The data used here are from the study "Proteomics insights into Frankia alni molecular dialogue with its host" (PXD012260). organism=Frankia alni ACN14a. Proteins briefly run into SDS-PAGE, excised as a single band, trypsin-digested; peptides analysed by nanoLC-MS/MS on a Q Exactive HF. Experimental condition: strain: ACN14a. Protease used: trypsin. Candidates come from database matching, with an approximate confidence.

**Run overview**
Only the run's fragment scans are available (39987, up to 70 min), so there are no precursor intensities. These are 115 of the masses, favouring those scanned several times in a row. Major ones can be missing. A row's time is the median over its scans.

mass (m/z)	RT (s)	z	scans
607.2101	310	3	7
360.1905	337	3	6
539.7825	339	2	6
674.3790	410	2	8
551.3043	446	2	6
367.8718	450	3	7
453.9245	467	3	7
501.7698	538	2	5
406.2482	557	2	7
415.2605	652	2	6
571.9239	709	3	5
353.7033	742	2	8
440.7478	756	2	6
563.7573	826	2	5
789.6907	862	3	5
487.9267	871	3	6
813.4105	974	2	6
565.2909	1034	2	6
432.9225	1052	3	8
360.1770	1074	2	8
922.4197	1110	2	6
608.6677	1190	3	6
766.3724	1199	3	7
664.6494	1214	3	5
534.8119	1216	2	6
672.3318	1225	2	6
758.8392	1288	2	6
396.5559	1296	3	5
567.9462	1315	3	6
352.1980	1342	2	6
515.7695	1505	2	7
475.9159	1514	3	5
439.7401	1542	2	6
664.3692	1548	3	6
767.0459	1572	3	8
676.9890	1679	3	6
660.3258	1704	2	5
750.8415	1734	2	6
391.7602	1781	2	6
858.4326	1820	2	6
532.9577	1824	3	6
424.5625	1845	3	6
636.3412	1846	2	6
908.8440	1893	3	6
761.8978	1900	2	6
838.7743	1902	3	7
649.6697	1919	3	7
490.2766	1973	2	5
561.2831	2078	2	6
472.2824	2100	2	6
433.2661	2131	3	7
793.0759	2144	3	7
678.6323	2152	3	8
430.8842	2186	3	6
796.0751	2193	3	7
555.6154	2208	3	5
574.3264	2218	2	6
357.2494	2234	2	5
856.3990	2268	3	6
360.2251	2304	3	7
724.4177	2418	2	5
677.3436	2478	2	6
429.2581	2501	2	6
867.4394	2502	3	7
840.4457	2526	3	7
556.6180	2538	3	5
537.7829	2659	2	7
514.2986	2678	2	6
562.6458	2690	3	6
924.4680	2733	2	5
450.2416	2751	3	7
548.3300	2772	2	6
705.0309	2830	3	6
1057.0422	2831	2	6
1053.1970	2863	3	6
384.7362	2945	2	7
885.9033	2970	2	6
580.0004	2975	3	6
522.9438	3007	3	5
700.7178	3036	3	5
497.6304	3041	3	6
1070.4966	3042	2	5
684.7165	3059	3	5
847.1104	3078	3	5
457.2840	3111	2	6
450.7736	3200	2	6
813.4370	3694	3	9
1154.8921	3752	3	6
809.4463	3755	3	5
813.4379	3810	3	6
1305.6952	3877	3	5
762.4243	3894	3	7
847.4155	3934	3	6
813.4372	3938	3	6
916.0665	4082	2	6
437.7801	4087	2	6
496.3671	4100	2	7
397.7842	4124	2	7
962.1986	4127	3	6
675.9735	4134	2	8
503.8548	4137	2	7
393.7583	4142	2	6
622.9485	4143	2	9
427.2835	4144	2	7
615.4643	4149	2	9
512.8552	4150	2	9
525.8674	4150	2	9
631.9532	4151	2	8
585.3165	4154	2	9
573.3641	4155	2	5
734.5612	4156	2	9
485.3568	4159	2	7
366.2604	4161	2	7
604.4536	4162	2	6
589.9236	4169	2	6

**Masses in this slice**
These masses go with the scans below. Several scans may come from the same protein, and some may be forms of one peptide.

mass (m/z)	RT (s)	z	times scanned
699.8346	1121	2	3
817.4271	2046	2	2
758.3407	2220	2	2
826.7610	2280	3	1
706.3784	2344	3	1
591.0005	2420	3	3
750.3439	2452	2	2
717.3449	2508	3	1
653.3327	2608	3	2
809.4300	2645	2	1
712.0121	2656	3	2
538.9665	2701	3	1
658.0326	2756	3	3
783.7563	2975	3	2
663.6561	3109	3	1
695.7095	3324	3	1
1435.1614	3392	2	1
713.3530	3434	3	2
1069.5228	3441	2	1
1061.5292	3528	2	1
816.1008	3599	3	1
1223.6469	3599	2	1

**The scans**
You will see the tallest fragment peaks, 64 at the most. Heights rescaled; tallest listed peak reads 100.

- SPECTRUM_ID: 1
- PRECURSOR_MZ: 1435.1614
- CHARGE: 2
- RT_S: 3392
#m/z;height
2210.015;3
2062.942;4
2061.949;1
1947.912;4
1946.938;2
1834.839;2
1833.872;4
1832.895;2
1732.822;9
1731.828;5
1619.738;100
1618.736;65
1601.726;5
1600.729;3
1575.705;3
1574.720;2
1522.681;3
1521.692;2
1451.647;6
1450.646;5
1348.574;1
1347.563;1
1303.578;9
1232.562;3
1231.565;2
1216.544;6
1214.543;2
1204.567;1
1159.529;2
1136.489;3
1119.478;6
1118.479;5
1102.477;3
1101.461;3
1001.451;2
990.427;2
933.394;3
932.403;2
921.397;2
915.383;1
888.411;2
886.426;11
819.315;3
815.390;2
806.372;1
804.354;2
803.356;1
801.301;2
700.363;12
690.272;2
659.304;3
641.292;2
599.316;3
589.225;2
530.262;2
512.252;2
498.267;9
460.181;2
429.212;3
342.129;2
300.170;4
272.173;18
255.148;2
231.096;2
Identified fragments: 272.173 [y2]; 498.267 [y4]; 599.316 [y5]; 700.363 [y6]; 815.390 [y7]; 886.426 [y8]; 1001.451 [y9]; 1159.529 [y11]; 1216.544 [y12]; 1303.578 [y13]; 1450.646 [y14]; 1521.692 [y15]; 1618.736 [y16]; 1731.828 [y17]; 2061.949 [y20]; 300.170 [b2]; 429.212 [b3]; 530.262 [b4]; 659.304 [b5]; 806.372 [b6]; 921.397 [b7]; 1136.489 [b9]; 255.148 [y2-NH3]; 1600.729 [y16-H2O]; 512.252 [b4-H2O]; 641.292 [b5-H2O]; 1118.479 [b9-H2O]; 1231.565 [b10-H2O]; 231.096 [int(ET)]; 1119.478 [b9-H2O+i]; 1232.562 [b10-H2O+i]; 1451.647 [y14+i]; 1601.726 [y16-H2O+i]; 1619.738 [y16+i]; 1732.822 [y17+i]; 2062.942 [y20+i]
Candidates, best first:
- WIETEFDNTIPAFSGGTDADTTPEPR as its M+2 isotope, 99%
From: biotin carboxylase (accC, Q0RRE8)

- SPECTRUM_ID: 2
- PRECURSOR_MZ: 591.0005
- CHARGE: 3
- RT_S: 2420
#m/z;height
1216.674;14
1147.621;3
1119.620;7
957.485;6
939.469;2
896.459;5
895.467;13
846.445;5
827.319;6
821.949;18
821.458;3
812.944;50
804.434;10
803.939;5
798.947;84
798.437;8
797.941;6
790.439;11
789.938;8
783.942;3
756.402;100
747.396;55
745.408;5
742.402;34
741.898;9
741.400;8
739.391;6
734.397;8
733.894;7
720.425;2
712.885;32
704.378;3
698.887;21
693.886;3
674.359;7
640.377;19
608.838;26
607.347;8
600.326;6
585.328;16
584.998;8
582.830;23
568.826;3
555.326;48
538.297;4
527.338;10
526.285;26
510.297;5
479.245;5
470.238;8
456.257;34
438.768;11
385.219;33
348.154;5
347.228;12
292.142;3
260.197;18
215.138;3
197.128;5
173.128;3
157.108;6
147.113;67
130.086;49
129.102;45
Identified fragments: 147.113 [y1]; 260.197 [y2]; 347.228 [y3]; 510.297 [y4]; 607.347 [y5]; 720.425 [y6]; 438.768 [y7^2]; 1119.620 [y10]; 1216.674 [y11]; 608.838 [y11^2]; 693.886 [y13^2]; 385.219 [b3]; 456.257 [b4]; 555.326 [b5]; 895.467 [b9]; 526.285 [b10^2]; 582.830 [b11^2]; 712.885 [b13^2]; 756.402 [b14^2]; 812.944 [b15^2]; 129.102 [y1-H2O]; 130.086 [y1-NH3]; 600.326 [y11-NH3^2]; 742.402 [y14-H2O^2]; 798.947 [y15-H2O^2]; 538.297 [b5-NH3]; 1147.621 [b11-NH3]; 704.378 [b13-NH3^2]; 747.396 [b14-H2O^2]; 803.939 [b15-H2O^2]; 804.434 [b15-NH3^2]; 584.998 [prec-H2O^3]; 585.328 [prec-NH3^3]; 197.128 [int(VP)]; 348.154 [int(PYS)]
Candidates, best first:
- RLDAVPGADRLPYSLK, 99%
From: Aconitate hydratase A (acnA, Q0RP21)

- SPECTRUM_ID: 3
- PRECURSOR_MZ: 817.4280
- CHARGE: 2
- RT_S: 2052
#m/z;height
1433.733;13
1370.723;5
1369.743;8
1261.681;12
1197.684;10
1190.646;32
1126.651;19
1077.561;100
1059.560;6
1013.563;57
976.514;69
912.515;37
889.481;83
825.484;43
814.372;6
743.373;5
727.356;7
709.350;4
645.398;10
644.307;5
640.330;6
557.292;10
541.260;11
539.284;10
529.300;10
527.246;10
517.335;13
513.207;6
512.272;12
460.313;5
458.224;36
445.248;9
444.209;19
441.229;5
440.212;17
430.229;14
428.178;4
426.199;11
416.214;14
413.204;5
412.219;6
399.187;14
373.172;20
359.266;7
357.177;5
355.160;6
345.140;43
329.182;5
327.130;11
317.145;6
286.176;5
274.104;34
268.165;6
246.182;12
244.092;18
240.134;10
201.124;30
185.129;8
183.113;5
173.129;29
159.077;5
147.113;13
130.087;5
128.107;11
Identified fragments: 147.113 [y1]; 246.182 [y2]; 359.266 [y3]; 460.313 [y4]; 517.335 [y5]; 645.398 [y6]; 889.481 [y8]; 445.248 [y8^2]; 976.514 [y9]; 1077.561 [y10]; 539.284 [y10^2]; 1190.646 [y11]; 1261.681 [y12]; 1433.733 [y14]; 201.124 [b2]; 373.172 [b4]; 444.209 [b5]; 557.292 [b6]; 130.087 [y1-NH3]; 825.484 [y8-CH4SO]; 912.515 [y9-CH4SO]; 1013.563 [y10-CH4SO]; 1059.560 [y10-H2O]; 1126.651 [y11-CH4SO]; 1197.684 [y12-CH4SO]; 183.113 [b2-H2O]; 240.134 [b3-H2O]; 355.160 [b4-H2O]; 426.199 [b5-H2O]; 640.330 [b7-H2O]; 727.356 [b8-H2O]; 173.129 [a2]; 416.214 [a5]; 529.300 [a6]; 159.077 [int(TG)]; 185.129 [int(AL)]; 244.092 [int(GDA)]; 268.165 [int(ALT-H2O)]; 274.104 [int(TGD)]; 286.176 [int(ALT)]; 345.140 [int(TGDA)]; 357.177 [int(GDAL)]; 644.307 [int(PM[Oxidation]QGTI)]
Candidates, best first:
- VTGDALTSPM[Oxidation]QGTIVK, 99%
From: biotin carboxylase (accC, Q0RRE8)

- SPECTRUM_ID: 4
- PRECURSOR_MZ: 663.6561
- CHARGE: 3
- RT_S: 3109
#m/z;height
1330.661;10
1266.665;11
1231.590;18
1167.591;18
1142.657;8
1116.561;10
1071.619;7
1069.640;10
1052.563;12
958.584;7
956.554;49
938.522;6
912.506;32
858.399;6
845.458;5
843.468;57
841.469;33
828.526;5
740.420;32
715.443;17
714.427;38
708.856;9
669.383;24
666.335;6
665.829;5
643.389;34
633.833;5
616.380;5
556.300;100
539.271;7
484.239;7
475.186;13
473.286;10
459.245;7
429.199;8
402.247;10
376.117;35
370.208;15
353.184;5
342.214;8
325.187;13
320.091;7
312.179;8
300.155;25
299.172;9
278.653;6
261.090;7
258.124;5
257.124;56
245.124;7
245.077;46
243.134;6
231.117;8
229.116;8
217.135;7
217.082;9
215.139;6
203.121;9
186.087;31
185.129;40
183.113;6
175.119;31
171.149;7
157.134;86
Identified fragments: 175.119 [y1]; 312.179 [y2]; 459.245 [y3]; 556.300 [y4]; 278.653 [y4^2]; 669.383 [y5]; 740.420 [y6]; 841.469 [y7]; 912.506 [y8]; 1116.561 [y10]; 1231.590 [y11]; 1330.661 [y12]; 665.829 [y12^2]; 185.129 [b2]; 300.155 [b3]; 429.199 [b4]; 539.271 [y4-NH3]; 1052.563 [y10-CH4SO]; 1167.591 [y11-CH4SO]; 1266.665 [y12-CH4SO]; 633.833 [y12-CH4SO^2]; 157.134 [a2]; 203.121 [int(MV-CO)]; 217.082 [int(DE-CO)]; 231.117 [int(MV)]; 245.077 [int(DE)]; 261.090 [int(EM)]; 320.091 [int(DGM[Oxidation])]; 376.117 [int(DEM)]; 475.186 [int(DEMV)]; 666.335 [y12^2+i]
Candidates, best first:
- ALDEMVVDGM[Oxidation]ATALPFHR, 99%
From: biotin carboxylase (accC, Q0RRE8)
Probable co-eluting peptide: ANALLEAGLAGVAR (2+), giving 186.087 [b2]; 257.124 [b3]; 370.208 [b4]; 402.247 [y4]; 473.286 [y5]; 643.389 [y7]; 714.427 [y8]; 843.468 [y9]; 956.554 [y10]; 1069.640 [y11]

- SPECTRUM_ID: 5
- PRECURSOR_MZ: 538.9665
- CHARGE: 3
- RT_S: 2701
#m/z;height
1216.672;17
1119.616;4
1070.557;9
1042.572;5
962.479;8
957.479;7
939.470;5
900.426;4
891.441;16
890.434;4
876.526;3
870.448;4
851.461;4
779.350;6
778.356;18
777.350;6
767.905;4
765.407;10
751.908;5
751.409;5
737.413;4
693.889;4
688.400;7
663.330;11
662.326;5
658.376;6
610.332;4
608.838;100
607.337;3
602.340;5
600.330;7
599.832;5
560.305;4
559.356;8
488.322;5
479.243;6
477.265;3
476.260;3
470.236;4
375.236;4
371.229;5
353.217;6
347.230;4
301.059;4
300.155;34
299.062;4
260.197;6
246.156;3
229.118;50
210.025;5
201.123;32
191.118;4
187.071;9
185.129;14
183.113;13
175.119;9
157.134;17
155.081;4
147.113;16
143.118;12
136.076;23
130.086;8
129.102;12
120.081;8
Compared with scan 2, this peptide measures about 156.10 Da lighter. Shared peaks include that scan's y1, y2, y3, y5, y10, y11, y11^2 and y13^2. Shifted by that mass: that scan's b3 to 229.118 (b2 here), b4 to 300.155 (b3 here).
Identified fragments: 147.113 [y1]; 260.197 [y2]; 347.230 [y3]; 607.337 [y5]; 876.526 [y7]; 1119.616 [y10]; 560.305 [y10^2]; 1216.672 [y11]; 608.838 [y11^2]; 658.376 [y12^2]; 693.889 [y13^2]; 751.409 [y14^2]; 229.118 [b2]; 300.155 [b3]; 129.102 [y1-H2O]; 130.086 [y1-NH3]; 599.832 [y11-H2O^2]; 600.330 [y11-NH3^2]; 201.123 [a2]; 155.081 [int(PG)]; 187.071 [int(DA)]; 610.332 [int(PGADRL)]; 136.076 [immonium Y]; 751.908 [y14^2+i]
Candidates, best first:
- LDAVPGADRLPYSLK, 99%
From: Aconitate hydratase A (acnA, Q0RP21)
Probable co-eluting peptide: LALDGEFGPR (2+), giving 175.119 [y1]; 185.129 [b2]; 476.260 [y4]; 662.326 [y6]; 777.350 [y7]; 890.434 [y8]

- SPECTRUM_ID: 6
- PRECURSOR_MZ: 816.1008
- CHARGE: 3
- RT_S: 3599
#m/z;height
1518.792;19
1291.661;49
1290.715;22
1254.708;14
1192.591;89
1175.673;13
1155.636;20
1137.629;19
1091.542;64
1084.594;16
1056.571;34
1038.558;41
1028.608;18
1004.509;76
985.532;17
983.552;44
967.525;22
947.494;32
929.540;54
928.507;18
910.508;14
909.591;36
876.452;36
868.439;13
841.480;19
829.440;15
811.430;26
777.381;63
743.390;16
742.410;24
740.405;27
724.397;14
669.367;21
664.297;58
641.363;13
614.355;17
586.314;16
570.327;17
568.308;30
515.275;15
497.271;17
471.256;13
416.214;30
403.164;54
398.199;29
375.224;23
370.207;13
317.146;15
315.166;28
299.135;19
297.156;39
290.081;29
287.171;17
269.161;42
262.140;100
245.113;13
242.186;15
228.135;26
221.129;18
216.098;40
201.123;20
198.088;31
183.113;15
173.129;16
Identified fragments: 262.140 [y2]; 375.224 [y3]; 664.297 [y5]; 777.381 [y6]; 876.452 [y7]; 947.494 [y8]; 1004.509 [y9]; 1091.542 [y10]; 1192.591 [y11]; 1291.661 [y12]; 1518.792 [y15]; 216.098 [b3]; 315.166 [b4]; 416.214 [b5]; 586.314 [b7]; 829.440 [b10]; 928.507 [b11]; 985.532 [b12]; 1056.571 [b13]; 1155.636 [b14]; 1254.708 [b15]; 245.113 [y2-NH3]; 198.088 [b3-H2O]; 297.156 [b4-H2O]; 398.199 [b5-H2O]; 568.308 [b7-H2O]; 811.430 [b10-H2O]; 910.508 [b11-H2O]; 967.525 [b12-H2O]; 1038.558 [b13-H2O]; 1137.629 [b14-H2O]; 287.171 [a4]; 173.129 [int(TV-CO)]; 183.113 [int(TV-H2O)]; 201.123 [int(TV)]; 228.135 [int(AVG)]; 242.186 [int(IK)]; 290.081 [int(C[Carbamidomethyl]E)]; 317.146 [int(TSGA)]; 403.164 [int(LC[Carbamidomethyl]E)]
Candidates, best first:
- GGTVTGLTAAVGAVVTSGAVLC[Carbamidomethyl]EIKD, 99%
From: biotin carboxylase (accC, Q0RRE8)

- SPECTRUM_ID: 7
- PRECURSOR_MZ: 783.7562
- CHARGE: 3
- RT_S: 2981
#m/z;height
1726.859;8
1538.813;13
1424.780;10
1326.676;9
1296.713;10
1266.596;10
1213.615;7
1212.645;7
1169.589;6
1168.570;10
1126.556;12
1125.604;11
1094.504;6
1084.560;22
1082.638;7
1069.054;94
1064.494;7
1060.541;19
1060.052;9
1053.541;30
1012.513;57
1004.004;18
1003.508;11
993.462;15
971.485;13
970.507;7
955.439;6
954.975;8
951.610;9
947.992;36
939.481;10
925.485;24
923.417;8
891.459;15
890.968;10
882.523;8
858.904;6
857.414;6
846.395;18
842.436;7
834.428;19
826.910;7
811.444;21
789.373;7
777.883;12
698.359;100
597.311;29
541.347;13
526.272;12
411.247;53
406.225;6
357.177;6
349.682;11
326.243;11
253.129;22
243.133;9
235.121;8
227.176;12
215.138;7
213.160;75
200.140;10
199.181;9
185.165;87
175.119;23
Identified fragments: 175.119 [y1]; 411.247 [y3]; 526.272 [y4]; 597.311 [y5]; 698.359 [y6]; 349.682 [y6^2]; 811.444 [y7]; 406.225 [y7^2]; 925.485 [y8]; 1053.541 [y10]; 1168.570 [y11]; 777.883 [y14^2]; 834.428 [y15^2]; 890.968 [y16^2]; 947.992 [y17^2]; 1012.513 [y18^2]; 1069.054 [y19^2]; 1125.604 [y20^2]; 213.160 [b2]; 326.243 [b3]; 1296.713 [b11]; 1424.780 [b13]; 1538.813 [b14]; 939.481 [y17-NH3^2]; 1003.508 [y18-H2O^2]; 1004.004 [y18-NH3^2]; 1060.052 [y19-H2O^2]; 1060.541 [y19-NH3^2]; 185.165 [a2]; 199.181 [int(LL-CO)]; 215.138 [int(IT)]; 227.176 [int(LL)]; 243.133 [int(LE)]; 357.177 [int(LEN)]
Candidates, best first:
- VLLENLLRTEDGANITADHVR, 99%
From: Aconitate hydratase A (acnA, Q0RP21)

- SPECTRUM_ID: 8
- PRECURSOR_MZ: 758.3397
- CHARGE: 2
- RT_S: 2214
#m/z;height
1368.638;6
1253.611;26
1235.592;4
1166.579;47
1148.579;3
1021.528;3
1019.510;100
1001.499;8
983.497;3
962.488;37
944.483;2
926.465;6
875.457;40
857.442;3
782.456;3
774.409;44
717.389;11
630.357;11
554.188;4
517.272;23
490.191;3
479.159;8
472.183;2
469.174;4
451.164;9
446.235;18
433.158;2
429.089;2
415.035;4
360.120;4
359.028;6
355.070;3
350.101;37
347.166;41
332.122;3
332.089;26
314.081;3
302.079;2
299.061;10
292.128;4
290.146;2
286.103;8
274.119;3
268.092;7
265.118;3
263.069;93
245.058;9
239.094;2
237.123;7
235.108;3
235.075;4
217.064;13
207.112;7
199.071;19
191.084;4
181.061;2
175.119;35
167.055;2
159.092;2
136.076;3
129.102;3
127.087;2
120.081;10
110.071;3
Identified fragments: 175.119 [y1]; 290.146 [y2]; 347.166 [y3]; 446.235 [y4]; 517.272 [y5]; 630.357 [y6]; 717.389 [y7]; 774.409 [y8]; 875.457 [y9]; 962.488 [y10]; 1019.510 [y11]; 1166.579 [y12]; 1253.611 [y13]; 1368.638 [y14]; 263.069 [b2]; 350.101 [b3]; 554.188 [b5]; 857.442 [y9-H2O]; 944.483 [y10-H2O]; 1001.499 [y11-H2O]; 1235.592 [y13-H2O]; 199.071 [b2-CH4SO]; 245.058 [b2-H2O]; 286.103 [b3-CH4SO]; 332.089 [b3-H2O]; 479.159 [b4-H2O]; 490.191 [b5-CH4SO]; 235.075 [a2]; 207.112 [int(SF-CO)]; 235.108 [int(SF)]; 274.119 [int(SFG-H2O)]; 292.128 [int(SFG)]; 120.081 [immonium F]
Candidates, best first:
- M[Oxidation]DSFGSTGSLAVGDR, 99%
From: Aconitate hydratase A (acnA, Q0RP21)

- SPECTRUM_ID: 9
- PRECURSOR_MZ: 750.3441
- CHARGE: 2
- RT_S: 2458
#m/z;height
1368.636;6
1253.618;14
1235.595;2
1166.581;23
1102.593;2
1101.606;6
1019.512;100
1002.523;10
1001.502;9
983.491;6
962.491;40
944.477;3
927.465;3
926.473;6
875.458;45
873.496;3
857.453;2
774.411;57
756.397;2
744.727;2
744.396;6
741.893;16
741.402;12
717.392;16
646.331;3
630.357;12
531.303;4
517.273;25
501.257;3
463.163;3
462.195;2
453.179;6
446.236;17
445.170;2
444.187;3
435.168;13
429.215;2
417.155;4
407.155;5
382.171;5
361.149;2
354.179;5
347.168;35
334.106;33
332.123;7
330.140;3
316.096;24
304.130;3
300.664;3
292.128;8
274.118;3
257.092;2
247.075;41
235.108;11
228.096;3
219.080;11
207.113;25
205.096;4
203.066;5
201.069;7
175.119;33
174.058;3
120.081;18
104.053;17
Compared with scan 8, this peptide measures about 15.99 Da lighter. The peaks in common include that scan's y7, y8, y9, y10, y11, y12, y13 and y14. Shifted by that mass: that scan's b2 to 247.075, b3 to 334.106.
Identified fragments: 175.119 [y1]; 347.168 [y3]; 446.236 [y4]; 517.273 [y5]; 630.357 [y6]; 717.392 [y7]; 774.411 [y8]; 875.458 [y9]; 962.491 [y10]; 1019.512 [y11]; 1166.581 [y12]; 1253.618 [y13]; 1368.636 [y14]; 247.075 [b2]; 334.106 [b3]; 330.140 [y3-NH3]; 756.397 [y8-H2O]; 857.453 [y9-H2O]; 944.477 [y10-H2O]; 1001.502 [y11-H2O]; 501.257 [y11-H2O^2]; 1235.595 [y13-H2O]; 316.096 [b3-H2O]; 463.163 [b4-H2O]; 219.080 [a2]; 203.066 [int(DS)]; 205.096 [int(FG)]; 207.113 [int(SF-CO)]; 235.108 [int(SF)]; 274.118 [int(SFG-H2O)]; 292.128 [int(SFG)]; 407.155 [int(DSFG)]; 104.053 [immonium M]; 120.081 [immonium F]
Candidates, best first:
- MDSFGSTGSLAVGDR, 99%
From: Aconitate hydratase A (acnA, Q0RP21)

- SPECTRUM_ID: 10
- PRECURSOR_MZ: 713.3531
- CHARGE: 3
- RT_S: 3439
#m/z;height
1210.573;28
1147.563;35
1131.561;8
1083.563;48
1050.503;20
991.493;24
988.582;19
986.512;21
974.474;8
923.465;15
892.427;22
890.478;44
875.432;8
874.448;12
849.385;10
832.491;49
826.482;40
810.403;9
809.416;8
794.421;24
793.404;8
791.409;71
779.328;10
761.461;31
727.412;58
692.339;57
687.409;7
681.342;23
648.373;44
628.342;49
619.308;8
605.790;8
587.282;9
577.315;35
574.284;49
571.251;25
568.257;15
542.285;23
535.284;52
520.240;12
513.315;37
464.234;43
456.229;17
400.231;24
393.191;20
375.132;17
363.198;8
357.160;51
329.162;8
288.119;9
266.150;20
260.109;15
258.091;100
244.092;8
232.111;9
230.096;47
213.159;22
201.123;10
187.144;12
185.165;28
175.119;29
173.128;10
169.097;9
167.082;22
Identified fragments: 175.119 [y1]; 393.191 [y3]; 464.234 [y4]; 577.315 [y5]; 692.339 [y6]; 791.409 [y7]; 890.478 [y8]; 1050.503 [y9]; 1147.563 [y10]; 574.284 [y10^2]; 213.159 [b2]; 587.282 [b5]; 892.427 [b8]; 991.493 [b9]; 400.231 [y4-CH4SO]; 513.315 [y5-CH4SO]; 628.342 [y6-CH4SO]; 727.412 [y7-CH4SO]; 826.482 [y8-CH4SO]; 986.512 [y9-CH4SO]; 1083.563 [y10-CH4SO]; 542.285 [y10-CH4SO^2]; 974.474 [b9-NH3]; 185.165 [a2]; 357.160 [int(VPC[Carbamidomethyl])]; 375.132 [int(MQD)]; 456.229 [int(VPC[Carbamidomethyl]V)]; 571.251 [int(PC[Carbamidomethyl]VVD)]
Candidates, best first:
- VIMQDFTGVPC[Carbamidomethyl]VVDLAAM[Oxidation]R, 99%
From: Aconitate hydratase A (acnA, Q0RP21)

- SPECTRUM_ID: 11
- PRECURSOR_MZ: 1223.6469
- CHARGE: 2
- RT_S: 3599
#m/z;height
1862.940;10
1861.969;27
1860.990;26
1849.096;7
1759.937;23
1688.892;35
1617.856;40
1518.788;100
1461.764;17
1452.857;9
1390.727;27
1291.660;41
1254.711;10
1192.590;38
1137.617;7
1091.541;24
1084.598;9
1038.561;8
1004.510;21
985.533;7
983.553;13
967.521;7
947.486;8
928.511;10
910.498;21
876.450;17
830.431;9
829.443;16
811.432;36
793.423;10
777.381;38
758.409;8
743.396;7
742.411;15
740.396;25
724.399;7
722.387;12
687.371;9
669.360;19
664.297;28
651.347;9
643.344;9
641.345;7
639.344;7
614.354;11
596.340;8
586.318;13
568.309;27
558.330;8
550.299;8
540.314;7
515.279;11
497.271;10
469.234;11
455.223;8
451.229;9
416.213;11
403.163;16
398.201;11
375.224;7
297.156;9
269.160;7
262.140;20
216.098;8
Same neutral mass as scan 6, at another charge and at about the same time. The peaks in common include that scan's y6, y7, y8, y9, y10, y11, y12 and y15.
Identified fragments: 262.140 [y2]; 375.224 [y3]; 664.297 [y5]; 777.381 [y6]; 876.450 [y7]; 947.486 [y8]; 1004.510 [y9]; 1091.541 [y10]; 1192.590 [y11]; 1291.660 [y12]; 1390.727 [y13]; 1461.764 [y14]; 1518.788 [y15]; 1617.856 [y16]; 1688.892 [y17]; 1759.937 [y18]; 1860.990 [y19]; 216.098 [b3]; 416.213 [b5]; 586.318 [b7]; 687.371 [b8]; 758.409 [b9]; 829.443 [b10]; 928.511 [b11]; 985.533 [b12]; 1254.711 [b15]; 722.387 [y14-H2O^2]; 297.156 [b4-H2O]; 398.201 [b5-H2O]; 455.223 [b6-H2O]; 568.309 [b7-H2O]; 669.360 [b8-H2O]; 740.396 [b9-H2O]; 811.432 [b10-H2O]; 910.498 [b11-H2O]; 967.521 [b12-H2O]; 1038.561 [b13-H2O]; 1137.617 [b14-H2O]; 558.330 [a7]; 403.163 [int(LC[Carbamidomethyl]E)]
Candidates, best first:
- GGTVTGLTAAVGAVVTSGAVLC[Carbamidomethyl]EIKD, 99%
From: biotin carboxylase (accC, Q0RRE8)

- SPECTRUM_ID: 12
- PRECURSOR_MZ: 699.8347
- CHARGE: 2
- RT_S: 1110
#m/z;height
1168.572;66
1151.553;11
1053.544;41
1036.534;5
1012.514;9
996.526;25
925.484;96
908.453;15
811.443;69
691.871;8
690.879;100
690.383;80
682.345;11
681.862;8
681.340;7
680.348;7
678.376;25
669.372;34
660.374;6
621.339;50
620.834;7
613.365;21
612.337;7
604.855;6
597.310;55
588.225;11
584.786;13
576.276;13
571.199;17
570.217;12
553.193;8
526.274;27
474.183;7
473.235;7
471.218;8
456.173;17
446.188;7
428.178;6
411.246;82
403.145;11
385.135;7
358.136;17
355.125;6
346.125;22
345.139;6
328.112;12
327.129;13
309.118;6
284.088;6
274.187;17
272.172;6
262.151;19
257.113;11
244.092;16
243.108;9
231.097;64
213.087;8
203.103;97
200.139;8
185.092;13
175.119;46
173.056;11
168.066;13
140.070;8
Against scan 7, the neutral mass is about 950.59 Da lighter. The peaks in common include scan 7's y1, y3, y4, y5, y7, y8, y10 and y11. Shifted by that mass: scan 7's b11 to 346.125 (b3 here), b13 to 474.183 (b5 here), b14 to 588.225 (b6 here).
Identified fragments: 175.119 [y1]; 274.187 [y2]; 411.246 [y3]; 526.274 [y4]; 597.310 [y5]; 811.443 [y7]; 925.484 [y8]; 996.526 [y9]; 1053.544 [y10]; 1168.572 [y11]; 584.786 [y11^2]; 231.097 [b2]; 346.125 [b3]; 403.145 [b4]; 474.183 [b5]; 588.225 [b6]; 680.348 [y6-H2O]; 908.453 [y8-NH3]; 1151.553 [y11-NH3]; 576.276 [y11-NH3^2]; 213.087 [b2-H2O]; 328.112 [b3-H2O]; 385.135 [b4-H2O]; 456.173 [b5-H2O]; 570.217 [b6-H2O]; 571.199 [b6-NH3]; 203.103 [a2]; 446.188 [a5]; 173.056 [int(DG)]; 243.108 [int(GAN)]; 244.092 [int(DGA)]; 358.136 [int(DGAN)]
Candidates, best first:
- TEDGANITADHVR, 99%
From: Aconitate hydratase A (acnA, Q0RP21)

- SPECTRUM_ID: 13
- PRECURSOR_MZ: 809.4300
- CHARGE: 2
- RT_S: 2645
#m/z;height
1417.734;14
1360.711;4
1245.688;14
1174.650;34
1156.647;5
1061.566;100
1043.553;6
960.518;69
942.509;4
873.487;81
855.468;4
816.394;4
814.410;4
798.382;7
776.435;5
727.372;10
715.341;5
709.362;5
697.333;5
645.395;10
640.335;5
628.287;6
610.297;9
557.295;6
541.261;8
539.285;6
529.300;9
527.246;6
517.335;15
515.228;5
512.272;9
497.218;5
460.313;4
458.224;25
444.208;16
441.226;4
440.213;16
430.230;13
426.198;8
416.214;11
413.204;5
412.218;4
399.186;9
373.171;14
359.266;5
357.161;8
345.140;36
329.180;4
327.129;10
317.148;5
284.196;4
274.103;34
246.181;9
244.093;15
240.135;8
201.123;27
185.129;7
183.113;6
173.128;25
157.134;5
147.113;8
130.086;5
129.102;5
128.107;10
Against scan 3, the neutral mass is about 16.00 Da lighter. The peaks in common include that scan's b5, b6, y1, y2, y3, y4, y5 and y6. Moved by the same mass: scan 3's y8 to 873.487, y9 to 960.518, y10 to 1061.566, y11 to 1174.650, y12 to 1245.688.
Identified fragments: 147.113 [y1]; 246.181 [y2]; 359.266 [y3]; 460.313 [y4]; 517.335 [y5]; 645.395 [y6]; 776.435 [y7]; 873.487 [y8]; 960.518 [y9]; 1061.566 [y10]; 1174.650 [y11]; 1245.688 [y12]; 1360.711 [y13]; 1417.734 [y14]; 201.123 [b2]; 373.171 [b4]; 444.208 [b5]; 557.295 [b6]; 129.102 [y1-H2O]; 130.086 [y1-NH3]; 855.468 [y8-H2O]; 942.509 [y9-H2O]; 1043.553 [y10-H2O]; 1156.647 [y11-H2O]; 183.113 [b2-H2O]; 240.135 [b3-H2O]; 426.198 [b5-H2O]; 539.285 [b6-H2O]; 640.335 [b7-H2O]; 173.128 [a2]; 416.214 [a5]; 529.300 [a6]; 157.134 [int(AL-CO)]; 185.129 [int(AL)]; 244.093 [int(GDA)]; 274.103 [int(TGD)]; 345.140 [int(TGDA)]; 357.161 [int(PMQ)]; 515.228 [int(PMQGT)]
Candidates, best first:
- VTGDALTSPMQGTIVK, 99%
From: biotin carboxylase (accC, Q0RRE8)

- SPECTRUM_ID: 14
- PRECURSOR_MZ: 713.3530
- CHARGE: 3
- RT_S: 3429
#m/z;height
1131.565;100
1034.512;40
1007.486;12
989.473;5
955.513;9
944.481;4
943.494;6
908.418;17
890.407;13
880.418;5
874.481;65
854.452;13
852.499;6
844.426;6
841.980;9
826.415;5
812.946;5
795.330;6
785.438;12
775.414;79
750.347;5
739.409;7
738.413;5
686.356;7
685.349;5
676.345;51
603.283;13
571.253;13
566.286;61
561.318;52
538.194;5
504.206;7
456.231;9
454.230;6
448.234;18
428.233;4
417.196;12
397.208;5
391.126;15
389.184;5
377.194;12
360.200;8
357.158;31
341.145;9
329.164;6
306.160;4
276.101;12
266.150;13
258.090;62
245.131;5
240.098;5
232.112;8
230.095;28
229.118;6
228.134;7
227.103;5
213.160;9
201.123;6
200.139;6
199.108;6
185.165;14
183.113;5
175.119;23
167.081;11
Identified fragments: 175.119 [y1]; 306.160 [y2]; 377.194 [y3]; 448.234 [y4]; 561.318 [y5]; 676.345 [y6]; 775.414 [y7]; 874.481 [y8]; 1034.512 [y9]; 1131.565 [y10]; 566.286 [y10^2]; 213.160 [b2]; 603.283 [b5]; 750.347 [b6]; 908.418 [b8]; 1007.486 [b9]; 686.356 [b6-CH4SO]; 844.426 [b8-CH4SO]; 890.407 [b8-H2O]; 943.494 [b9-CH4SO]; 989.473 [b9-H2O]; 185.165 [a2]; 880.418 [a8]; 201.123 [int(DL-CO)]; 229.118 [int(DL)]; 230.095 [int(PC[Carbamidomethyl]-CO)]; 258.090 [int(PC[Carbamidomethyl])]; 276.101 [int(M[Oxidation]Q)]; 357.158 [int(VPC[Carbamidomethyl])]; 389.184 [int(IM[Oxidation]Q)]; 391.126 [int(M[Oxidation]QD)]; 456.231 [int(VPC[Carbamidomethyl]V)]; 538.194 [int(M[Oxidation]QDF)]; 571.253 [int(PC[Carbamidomethyl]VVD)]
Candidates, best first:
- VIM[Oxidation]QDFTGVPC[Carbamidomethyl]VVDLAAMR, 99%
From: Aconitate hydratase A (acnA, Q0RP21)

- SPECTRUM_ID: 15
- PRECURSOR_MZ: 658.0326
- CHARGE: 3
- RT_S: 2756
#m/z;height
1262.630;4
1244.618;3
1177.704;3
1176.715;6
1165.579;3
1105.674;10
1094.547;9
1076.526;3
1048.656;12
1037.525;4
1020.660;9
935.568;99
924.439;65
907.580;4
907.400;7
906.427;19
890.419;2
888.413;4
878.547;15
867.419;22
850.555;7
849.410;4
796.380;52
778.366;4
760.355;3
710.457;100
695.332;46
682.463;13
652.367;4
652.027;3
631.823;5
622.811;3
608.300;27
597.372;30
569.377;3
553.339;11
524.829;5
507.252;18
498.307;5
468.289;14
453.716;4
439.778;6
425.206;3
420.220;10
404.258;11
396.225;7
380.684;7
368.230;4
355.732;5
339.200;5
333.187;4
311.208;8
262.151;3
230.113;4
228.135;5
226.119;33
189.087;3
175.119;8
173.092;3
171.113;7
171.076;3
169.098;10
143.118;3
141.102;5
Identified fragments: 175.119 [y1]; 262.151 [y2]; 333.187 [y3]; 420.220 [y4]; 507.252 [y5]; 608.300 [y6]; 695.332 [y7]; 796.380 [y8]; 867.419 [y9]; 924.439 [y10]; 1037.525 [y11]; 1094.547 [y12]; 1165.579 [y13]; 1262.630 [y14]; 631.823 [y14^2]; 498.307 [b4]; 597.372 [b5]; 710.457 [b6]; 355.732 [b6^2]; 404.258 [b7^2]; 878.547 [b8]; 439.778 [b8^2]; 935.568 [b9]; 468.289 [b9^2]; 1048.656 [b10]; 524.829 [b10^2]; 1105.674 [b11]; 553.339 [b11^2]; 1176.715 [b12]; 778.366 [y8-H2O]; 849.410 [y9-H2O]; 425.206 [y9-H2O^2]; 906.427 [y10-H2O]; 453.716 [y10-H2O^2]; 1076.526 [y12-H2O]; 1244.618 [y14-H2O]; 622.811 [y14-H2O^2]; 569.377 [a5]; 682.463 [a6]; 850.555 [a8]; 1020.660 [a10]; 652.027 [prec-H2O^3]; 141.102 [int(PA-CO)]; 143.118 [int(GL-CO)]; 169.098 [int(PA)]; 171.076 [int(TS-H2O)]; 171.113 [int(GL)]; 173.092 [int(AT)]; 189.087 [int(TS)]; 226.119 [int(PAG)]; 228.135 [int(GLG)]; 230.113 [int(GAT)]; 339.200 [int(LPAG)]; 396.225 [int(PAGLG)]; 652.367 [prec-H2O^3+i]
Candidates, best first:
- RLEVVLPAGLGATSTSSASR, 99%
From: biotin carboxylase (accC, Q0RRE8)

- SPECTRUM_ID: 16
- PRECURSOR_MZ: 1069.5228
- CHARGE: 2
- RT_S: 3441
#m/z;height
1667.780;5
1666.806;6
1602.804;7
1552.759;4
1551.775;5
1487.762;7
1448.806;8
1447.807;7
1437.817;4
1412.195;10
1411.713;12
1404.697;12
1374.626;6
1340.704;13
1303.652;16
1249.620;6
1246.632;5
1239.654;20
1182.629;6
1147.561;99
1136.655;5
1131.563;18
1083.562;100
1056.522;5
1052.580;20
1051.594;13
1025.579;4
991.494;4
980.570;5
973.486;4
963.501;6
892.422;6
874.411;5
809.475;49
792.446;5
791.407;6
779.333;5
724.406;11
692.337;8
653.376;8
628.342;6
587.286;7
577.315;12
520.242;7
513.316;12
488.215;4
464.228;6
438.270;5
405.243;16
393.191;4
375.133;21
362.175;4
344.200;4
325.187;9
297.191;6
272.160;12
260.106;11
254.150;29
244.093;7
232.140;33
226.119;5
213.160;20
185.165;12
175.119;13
The same neutral mass as scan 10, in a different charge state and at about the same time. The peaks in common include scan 10's b9, y1, y3, y4, y5, y6, y7 and y10.
Identified fragments: 175.119 [y1]; 393.191 [y3]; 464.228 [y4]; 577.315 [y5]; 692.337 [y6]; 791.407 [y7]; 1147.561 [y10]; 1246.632 [y11]; 1303.652 [y12]; 1404.697 [y13]; 1551.775 [y14]; 1666.806 [y15]; 213.160 [b2]; 344.200 [b3]; 587.286 [b5]; 892.422 [b8]; 991.494 [b9]; 513.316 [y5-CH4SO]; 628.342 [y6-CH4SO]; 1083.562 [y10-CH4SO]; 1182.629 [y11-CH4SO]; 1239.654 [y12-CH4SO]; 1340.704 [y13-CH4SO]; 1487.762 [y14-CH4SO]; 1602.804 [y15-CH4SO]; 874.411 [b8-H2O]; 973.486 [b9-H2O]; 185.165 [a2]; 963.501 [a9]; 254.150 [int(GVP)]; 375.133 [int(MQD)]; 488.215 [int(IMQD)]
Candidates, best first:
- VIMQDFTGVPC[Carbamidomethyl]VVDLAAM[Oxidation]R, 99%
From: Aconitate hydratase A (acnA, Q0RP21)

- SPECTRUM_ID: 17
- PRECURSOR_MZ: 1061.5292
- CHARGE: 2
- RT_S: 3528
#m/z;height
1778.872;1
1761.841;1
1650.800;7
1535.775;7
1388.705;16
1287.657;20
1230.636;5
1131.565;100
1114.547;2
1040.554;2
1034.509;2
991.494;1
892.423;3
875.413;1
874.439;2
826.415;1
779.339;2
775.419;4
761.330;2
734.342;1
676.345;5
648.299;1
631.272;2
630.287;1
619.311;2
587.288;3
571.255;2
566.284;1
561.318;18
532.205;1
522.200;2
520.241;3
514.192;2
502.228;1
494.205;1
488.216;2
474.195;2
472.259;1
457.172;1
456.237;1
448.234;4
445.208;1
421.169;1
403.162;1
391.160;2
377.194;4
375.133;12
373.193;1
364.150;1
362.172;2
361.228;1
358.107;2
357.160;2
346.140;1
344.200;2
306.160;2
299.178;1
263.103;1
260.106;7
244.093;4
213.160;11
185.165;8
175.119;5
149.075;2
Relative to scan 16, this peptide measures about 15.99 Da lighter. The peaks in common include scan 16's b2, b3, b5, b8, b9 and y1. Shifted by that mass: that scan's y3 to 377.194, y4 to 448.234, y5 to 561.318, y6 to 676.345, y7 to 775.419.
Identified fragments: 175.119 [y1]; 306.160 [y2]; 377.194 [y3]; 448.234 [y4]; 561.318 [y5]; 676.345 [y6]; 775.419 [y7]; 1034.509 [y9]; 1131.565 [y10]; 566.284 [y10^2]; 1230.636 [y11]; 1287.657 [y12]; 1388.705 [y13]; 1535.775 [y14]; 1650.800 [y15]; 1778.872 [y16]; 213.160 [b2]; 344.200 [b3]; 472.259 [b4]; 587.288 [b5]; 892.423 [b8]; 991.494 [b9]; 1114.547 [y10-NH3]; 1761.841 [y16-NH3]; 185.165 [a2]; 244.093 [int(QD)]; 260.106 [int(MQ)]; 263.103 [int(DF)]; 346.140 [int(DFT-H2O)]; 357.160 [int(VPC[Carbamidomethyl])]; 364.150 [int(DFT)]; 373.193 [int(IMQ)]; 375.133 [int(MQD)]; 391.160 [int(QDF)]; 421.169 [int(DFTG)]; 488.216 [int(IMQD)]; 522.200 [int(MQDF)]; 571.255 [int(PC[Carbamidomethyl]VVD)]
Candidates, best first:
- VIMQDFTGVPC[Carbamidomethyl]VVDLAAMR, 99%
From: Aconitate hydratase A (acnA, Q0RP21)

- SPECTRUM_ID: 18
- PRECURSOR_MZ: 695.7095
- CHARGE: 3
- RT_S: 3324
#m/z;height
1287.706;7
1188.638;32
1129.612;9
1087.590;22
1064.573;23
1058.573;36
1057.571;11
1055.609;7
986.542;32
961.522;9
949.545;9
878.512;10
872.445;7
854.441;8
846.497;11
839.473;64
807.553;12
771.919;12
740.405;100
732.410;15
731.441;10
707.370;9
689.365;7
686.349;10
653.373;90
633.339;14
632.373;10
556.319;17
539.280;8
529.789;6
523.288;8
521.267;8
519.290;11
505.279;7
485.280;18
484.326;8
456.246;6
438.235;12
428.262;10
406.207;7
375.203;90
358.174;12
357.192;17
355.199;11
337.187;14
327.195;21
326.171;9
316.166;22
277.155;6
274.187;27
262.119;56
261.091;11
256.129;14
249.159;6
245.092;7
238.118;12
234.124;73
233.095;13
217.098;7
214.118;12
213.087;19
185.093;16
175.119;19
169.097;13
Identified fragments: 175.119 [y1]; 274.187 [y2]; 428.262 [y4]; 485.280 [y5]; 556.319 [y6]; 653.373 [y7]; 740.405 [y8]; 839.473 [y9]; 986.542 [y10]; 1087.590 [y11]; 1188.638 [y12]; 1287.706 [y13]; 771.919 [y16^2]; 262.119 [b2]; 375.203 [b3]; 245.092 [b2-NH3]; 357.192 [b3-H2O]; 358.174 [b3-NH3]; 234.124 [a2]; 169.097 [int(PA)]; 185.093 [int(SP)]; 238.118 [int(PGT-H2O)]; 256.129 [int(PGT)]; 355.199 [int(PGTV)]; 456.246 [int(PGTVT)]; 523.288 [int(PAPGTV)]
Candidates, best first:
- NFLPAPGTVTTFVSPAGPGVR, 99%
From: biotin carboxylase (accC, Q0RRE8)

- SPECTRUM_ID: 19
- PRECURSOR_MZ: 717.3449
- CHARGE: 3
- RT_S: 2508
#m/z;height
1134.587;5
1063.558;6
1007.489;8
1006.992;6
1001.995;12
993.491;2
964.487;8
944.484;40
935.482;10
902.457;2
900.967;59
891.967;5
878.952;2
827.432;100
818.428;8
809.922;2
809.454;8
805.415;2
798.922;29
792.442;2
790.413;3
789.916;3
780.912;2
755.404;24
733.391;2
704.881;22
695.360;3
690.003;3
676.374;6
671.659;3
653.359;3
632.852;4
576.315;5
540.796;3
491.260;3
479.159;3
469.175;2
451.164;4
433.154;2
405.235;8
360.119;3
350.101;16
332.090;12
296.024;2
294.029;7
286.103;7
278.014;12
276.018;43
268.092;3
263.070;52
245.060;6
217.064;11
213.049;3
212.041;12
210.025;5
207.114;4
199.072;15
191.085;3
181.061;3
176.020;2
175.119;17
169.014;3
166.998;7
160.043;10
Against scan 8, this peptide measures about 634.35 Da heavier. Recurring here: that scan's b2, b3 and y1.
Identified fragments: 175.119 [y1]; 653.359 [y5]; 405.235 [y6^2]; 491.260 [y8^2]; 540.796 [y9^2]; 576.315 [y10^2]; 632.852 [y11^2]; 676.374 [y12^2]; 704.881 [y13^2]; 755.404 [y14^2]; 798.922 [y15^2]; 827.432 [y16^2]; 900.967 [y17^2]; 944.484 [y18^2]; 1001.995 [y19^2]; 263.070 [b2]; 350.101 [b3]; 792.442 [y6-NH3]; 964.487 [y8-NH3]; 1063.558 [y9-NH3]; 1134.587 [y10-NH3]; 789.916 [y15-H2O^2]; 790.413 [y15-NH3^2]; 818.428 [y16-H2O^2]; 891.967 [y17-H2O^2]; 935.482 [y18-H2O^2]; 993.491 [y19-NH3^2]; 199.072 [b2-CH4SO]; 245.060 [b2-H2O]; 286.103 [b3-CH4SO]; 332.090 [b3-H2O]; 479.159 [b4-H2O]
Candidates, best first:
- M[Oxidation]DSFGSTGSLAVGDRTYTIR, 99%
From: Aconitate hydratase A (acnA, Q0RP21)

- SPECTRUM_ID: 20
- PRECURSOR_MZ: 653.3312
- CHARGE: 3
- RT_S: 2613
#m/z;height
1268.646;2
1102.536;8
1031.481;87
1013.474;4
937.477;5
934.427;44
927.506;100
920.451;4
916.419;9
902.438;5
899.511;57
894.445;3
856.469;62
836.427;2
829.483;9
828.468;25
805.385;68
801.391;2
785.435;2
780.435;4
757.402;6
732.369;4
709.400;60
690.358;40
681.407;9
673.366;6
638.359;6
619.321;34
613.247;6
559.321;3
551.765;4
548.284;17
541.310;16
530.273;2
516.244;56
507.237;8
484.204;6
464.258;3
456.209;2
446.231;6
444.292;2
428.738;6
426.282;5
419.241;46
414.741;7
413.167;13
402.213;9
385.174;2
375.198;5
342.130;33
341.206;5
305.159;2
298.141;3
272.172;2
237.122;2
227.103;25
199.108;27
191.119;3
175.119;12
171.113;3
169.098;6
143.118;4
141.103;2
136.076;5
Identified fragments: 175.119 [y1]; 419.241 [y3]; 548.284 [y4]; 619.321 [y5]; 690.358 [y6]; 805.385 [y7]; 934.427 [y8]; 1031.481 [y9]; 516.244 [y9^2]; 551.765 [y10^2]; 894.445 [y16^2]; 171.113 [b2]; 426.282 [b4]; 541.310 [b5]; 638.359 [b6]; 709.400 [b7]; 856.469 [b8]; 428.738 [b8^2]; 927.506 [b9]; 464.258 [b9^2]; 305.159 [y2-NH3]; 402.213 [y3-NH3]; 530.273 [y4-H2O]; 916.419 [y8-H2O]; 1013.474 [y9-H2O]; 507.237 [y9-H2O^2]; 143.118 [a2]; 681.407 [a7]; 828.468 [a8]; 899.511 [a9]; 141.103 [int(PA-CO)]; 169.098 [int(PA)]; 199.108 [int(PE-CO)]; 227.103 [int(PE)]; 298.141 [int(APE)]; 342.130 [int(PED)]; 413.167 [int(APED)]; 484.204 [int(PEDAA)]; 613.247 [int(PEDAAE)]
Candidates, best first:
- AVVRDPAFAPEDAAEPFR, 99%
From: biotin carboxylase (accC, Q0RRE8)

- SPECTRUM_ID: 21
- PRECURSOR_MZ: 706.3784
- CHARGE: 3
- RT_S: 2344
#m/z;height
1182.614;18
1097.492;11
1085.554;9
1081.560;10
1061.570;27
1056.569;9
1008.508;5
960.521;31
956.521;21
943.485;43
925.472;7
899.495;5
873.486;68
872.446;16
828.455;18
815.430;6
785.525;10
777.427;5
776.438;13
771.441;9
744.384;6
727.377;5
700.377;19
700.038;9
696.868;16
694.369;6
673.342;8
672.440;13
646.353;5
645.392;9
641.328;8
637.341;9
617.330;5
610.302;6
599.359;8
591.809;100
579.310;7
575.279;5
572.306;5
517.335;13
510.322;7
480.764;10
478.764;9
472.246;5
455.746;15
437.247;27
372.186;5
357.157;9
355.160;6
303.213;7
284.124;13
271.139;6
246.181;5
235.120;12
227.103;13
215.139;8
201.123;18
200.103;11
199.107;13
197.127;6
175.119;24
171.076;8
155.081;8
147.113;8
Against scan 13, the neutral mass is about 499.27 Da heavier. Shared peaks include that scan's y1, y2, y5, y6, y7, y8, y9 and y10. Shifted by that mass: that scan's b4 to 872.446 (b10 here), b5 to 943.485 (b11 here), b6 to 1056.569 (b12 here).
Identified fragments: 147.113 [y1]; 246.181 [y2]; 517.335 [y5]; 645.392 [y6]; 776.438 [y7]; 873.486 [y8]; 437.247 [y8^2]; 960.521 [y9]; 480.764 [y9^2]; 1061.570 [y10]; 200.103 [b3]; 271.139 [b4]; 372.186 [b5]; 872.446 [b10]; 943.485 [b11]; 472.246 [b11^2]; 1056.569 [b12]; 579.310 [b13^2]; 925.472 [b11-H2O]; 700.377 [prec-H2O^3]; 197.127 [int(LT-H2O)]; 201.123 [int(VT)]; 215.139 [int(LT)]; 357.157 [int(PMQ)]
Candidates, best first:
- GAAATKVTGDALTSPMQGTIVK, 99%
From: biotin carboxylase (accC, Q0RRE8)

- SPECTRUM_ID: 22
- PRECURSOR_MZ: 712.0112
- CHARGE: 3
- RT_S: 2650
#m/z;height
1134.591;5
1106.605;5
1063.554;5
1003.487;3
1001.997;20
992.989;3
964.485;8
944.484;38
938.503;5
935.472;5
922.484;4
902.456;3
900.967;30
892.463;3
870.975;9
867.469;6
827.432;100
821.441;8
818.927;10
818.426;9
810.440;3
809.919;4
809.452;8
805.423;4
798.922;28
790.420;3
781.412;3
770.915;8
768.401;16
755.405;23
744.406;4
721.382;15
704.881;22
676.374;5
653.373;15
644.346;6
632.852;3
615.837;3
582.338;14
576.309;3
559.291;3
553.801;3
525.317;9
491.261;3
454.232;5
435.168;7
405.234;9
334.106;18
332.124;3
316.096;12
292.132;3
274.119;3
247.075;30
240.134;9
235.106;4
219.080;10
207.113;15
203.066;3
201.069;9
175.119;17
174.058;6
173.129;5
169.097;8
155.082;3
Against scan 19, the neutral mass is about 16.00 Da lighter. The peaks in common include that scan's y12^2, y13^2, y14^2, y15^2, y16^2, y17^2, y18^2 and y19^2. Moved by the same mass: scan 19's b2 to 247.075, b3 to 334.106.
Identified fragments: 175.119 [y1]; 405.234 [y6^2]; 491.261 [y8^2]; 576.309 [y10^2]; 632.852 [y11^2]; 676.374 [y12^2]; 704.881 [y13^2]; 755.405 [y14^2]; 798.922 [y15^2]; 827.432 [y16^2]; 900.967 [y17^2]; 944.484 [y18^2]; 1001.997 [y19^2]; 247.075 [b2]; 334.106 [b3]; 454.232 [y7-NH3^2]; 964.485 [y8-NH3]; 1063.554 [y9-NH3]; 1134.591 [y10-NH3]; 818.426 [y16-H2O^2]; 818.927 [y16-NH3^2]; 935.472 [y18-H2O^2]; 992.989 [y19-H2O^2]; 316.096 [b3-H2O]; 219.080 [a2]; 203.066 [int(DS)]; 207.113 [int(SF-CO)]; 235.106 [int(SF)]
Candidates, best first:
- MDSFGSTGSLAVGDRTYTIR, 99%
From: Aconitate hydratase A (acnA, Q0RP21)

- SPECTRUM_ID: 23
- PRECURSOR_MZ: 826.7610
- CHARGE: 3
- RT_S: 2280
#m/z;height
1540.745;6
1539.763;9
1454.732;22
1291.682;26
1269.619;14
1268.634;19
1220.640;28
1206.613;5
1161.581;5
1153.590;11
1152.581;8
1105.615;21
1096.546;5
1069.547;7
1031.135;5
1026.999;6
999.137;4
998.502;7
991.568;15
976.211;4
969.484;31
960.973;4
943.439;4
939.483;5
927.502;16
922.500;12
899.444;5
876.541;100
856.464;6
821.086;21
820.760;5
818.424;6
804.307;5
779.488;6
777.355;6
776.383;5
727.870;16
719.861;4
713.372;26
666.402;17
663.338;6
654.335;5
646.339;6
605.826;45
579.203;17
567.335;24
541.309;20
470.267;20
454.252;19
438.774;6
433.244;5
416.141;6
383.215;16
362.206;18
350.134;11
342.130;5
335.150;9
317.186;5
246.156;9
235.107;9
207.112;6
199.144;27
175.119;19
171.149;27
Compared with scan 20, the neutral mass is about 520.29 Da heavier. Shared peaks include that scan's b5, b8, b9 and y1. Moved by the same mass, divided by the ion's charge: scan 20's y8 to 1454.732 (y12 here), y9^2 to 776.383 (y13^2 here).
Identified fragments: 175.119 [y1]; 470.267 [y7^2]; 605.826 [y10^2]; 663.338 [y11^2]; 1454.732 [y12]; 727.870 [y12^2]; 776.383 [y13^2]; 969.484 [y17^2]; 1026.999 [y18^2]; 541.309 [b5]; 856.464 [b8]; 927.502 [b9]; 1153.590 [b11]; 1268.634 [b12]; 1539.763 [b15]; 1152.581 [b21^2]; 922.500 [y7-NH3]; 654.335 [y11-H2O^2]; 960.973 [y17-NH3^2]; 1096.546 [y19-NH3^2]; 820.760 [prec-H2O^3]; 821.086 [prec-NH3^3]; 342.130 [int(PED)]
Candidates, best first:
- AVVRDPAFAPEDAAEPFRIHNR, 90%
From: biotin carboxylase (accC, Q0RRE8)
Probable co-eluting peptide: VVYADNDPIVLAHAR (2+), giving 199.144 [b2]; 246.156 [y2]; 362.206 [b3]; 383.215 [y3]; 433.244 [b4]; 454.252 [y4]; 567.335 [y5]; 666.402 [y6]; 779.488 [y7]; 876.541 [y8]; 991.568 [y9]; 1105.615 [y10]; 1220.640 [y11]; 1291.682 [y12]

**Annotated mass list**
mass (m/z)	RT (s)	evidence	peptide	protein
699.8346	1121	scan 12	TEDGANITADHVR	acnA
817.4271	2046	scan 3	VTGDALTSPM[Oxidation]QGTIVK	accC
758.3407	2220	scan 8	M[Oxidation]DSFGSTGSLAVGDR	acnA
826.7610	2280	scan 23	AVVRDPAFAPEDAAEPFRIHNR	accC
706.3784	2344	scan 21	GAAATKVTGDALTSPMQGTIVK	accC
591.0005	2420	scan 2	RLDAVPGADRLPYSLK	acnA
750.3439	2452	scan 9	MDSFGSTGSLAVGDR	acnA
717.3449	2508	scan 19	M[Oxidation]DSFGSTGSLAVGDRTYTIR	acnA
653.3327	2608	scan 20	AVVRDPAFAPEDAAEPFR	accC
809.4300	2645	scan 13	VTGDALTSPMQGTIVK	accC
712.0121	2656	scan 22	MDSFGSTGSLAVGDRTYTIR	acnA
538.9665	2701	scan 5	LDAVPGADRLPYSLK	acnA
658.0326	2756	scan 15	RLEVVLPAGLGATSTSSASR	accC
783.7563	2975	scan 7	VLLENLLRTEDGANITADHVR	acnA
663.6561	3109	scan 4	ALDEMVVDGM[Oxidation]ATALPFHR	accC
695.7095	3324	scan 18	NFLPAPGTVTTFVSPAGPGVR	accC
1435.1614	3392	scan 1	WIETEFDNTIPAFSGGTDADTTPEPR as its M+2 isotope	accC
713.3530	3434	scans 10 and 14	VIM[Oxidation]QDFTGVPC[Carbamidomethyl]VVDLAAMR	acnA
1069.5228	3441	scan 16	VIMQDFTGVPC[Carbamidomethyl]VVDLAAM[Oxidation]R	acnA
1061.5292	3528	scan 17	VIMQDFTGVPC[Carbamidomethyl]VVDLAAMR	acnA
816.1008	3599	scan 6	GGTVTGLTAAVGAVVTSGAVLC[Carbamidomethyl]EIKD	accC
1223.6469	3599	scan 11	GGTVTGLTAAVGAVVTSGAVLC[Carbamidomethyl]EIKD	accC

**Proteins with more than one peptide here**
- Scans 1, 3, 4, 6, 11, 13, 15, 18, 20, 21 and 23: 9 peptides of biotin carboxylase (accC, Q0RRE8). These scans cover residues 344-364, 403-468, 479-498, 508-529 and 561-586 of its 586 residues.
- Scans 2, 5, 7, 8, 9, 10, 12, 14, 16, 17, 19 and 22: 7 peptides of Aconitate hydratase A (acnA, Q0RP21). These scans cover residues 1-57 and 79-97 of its 927 residues.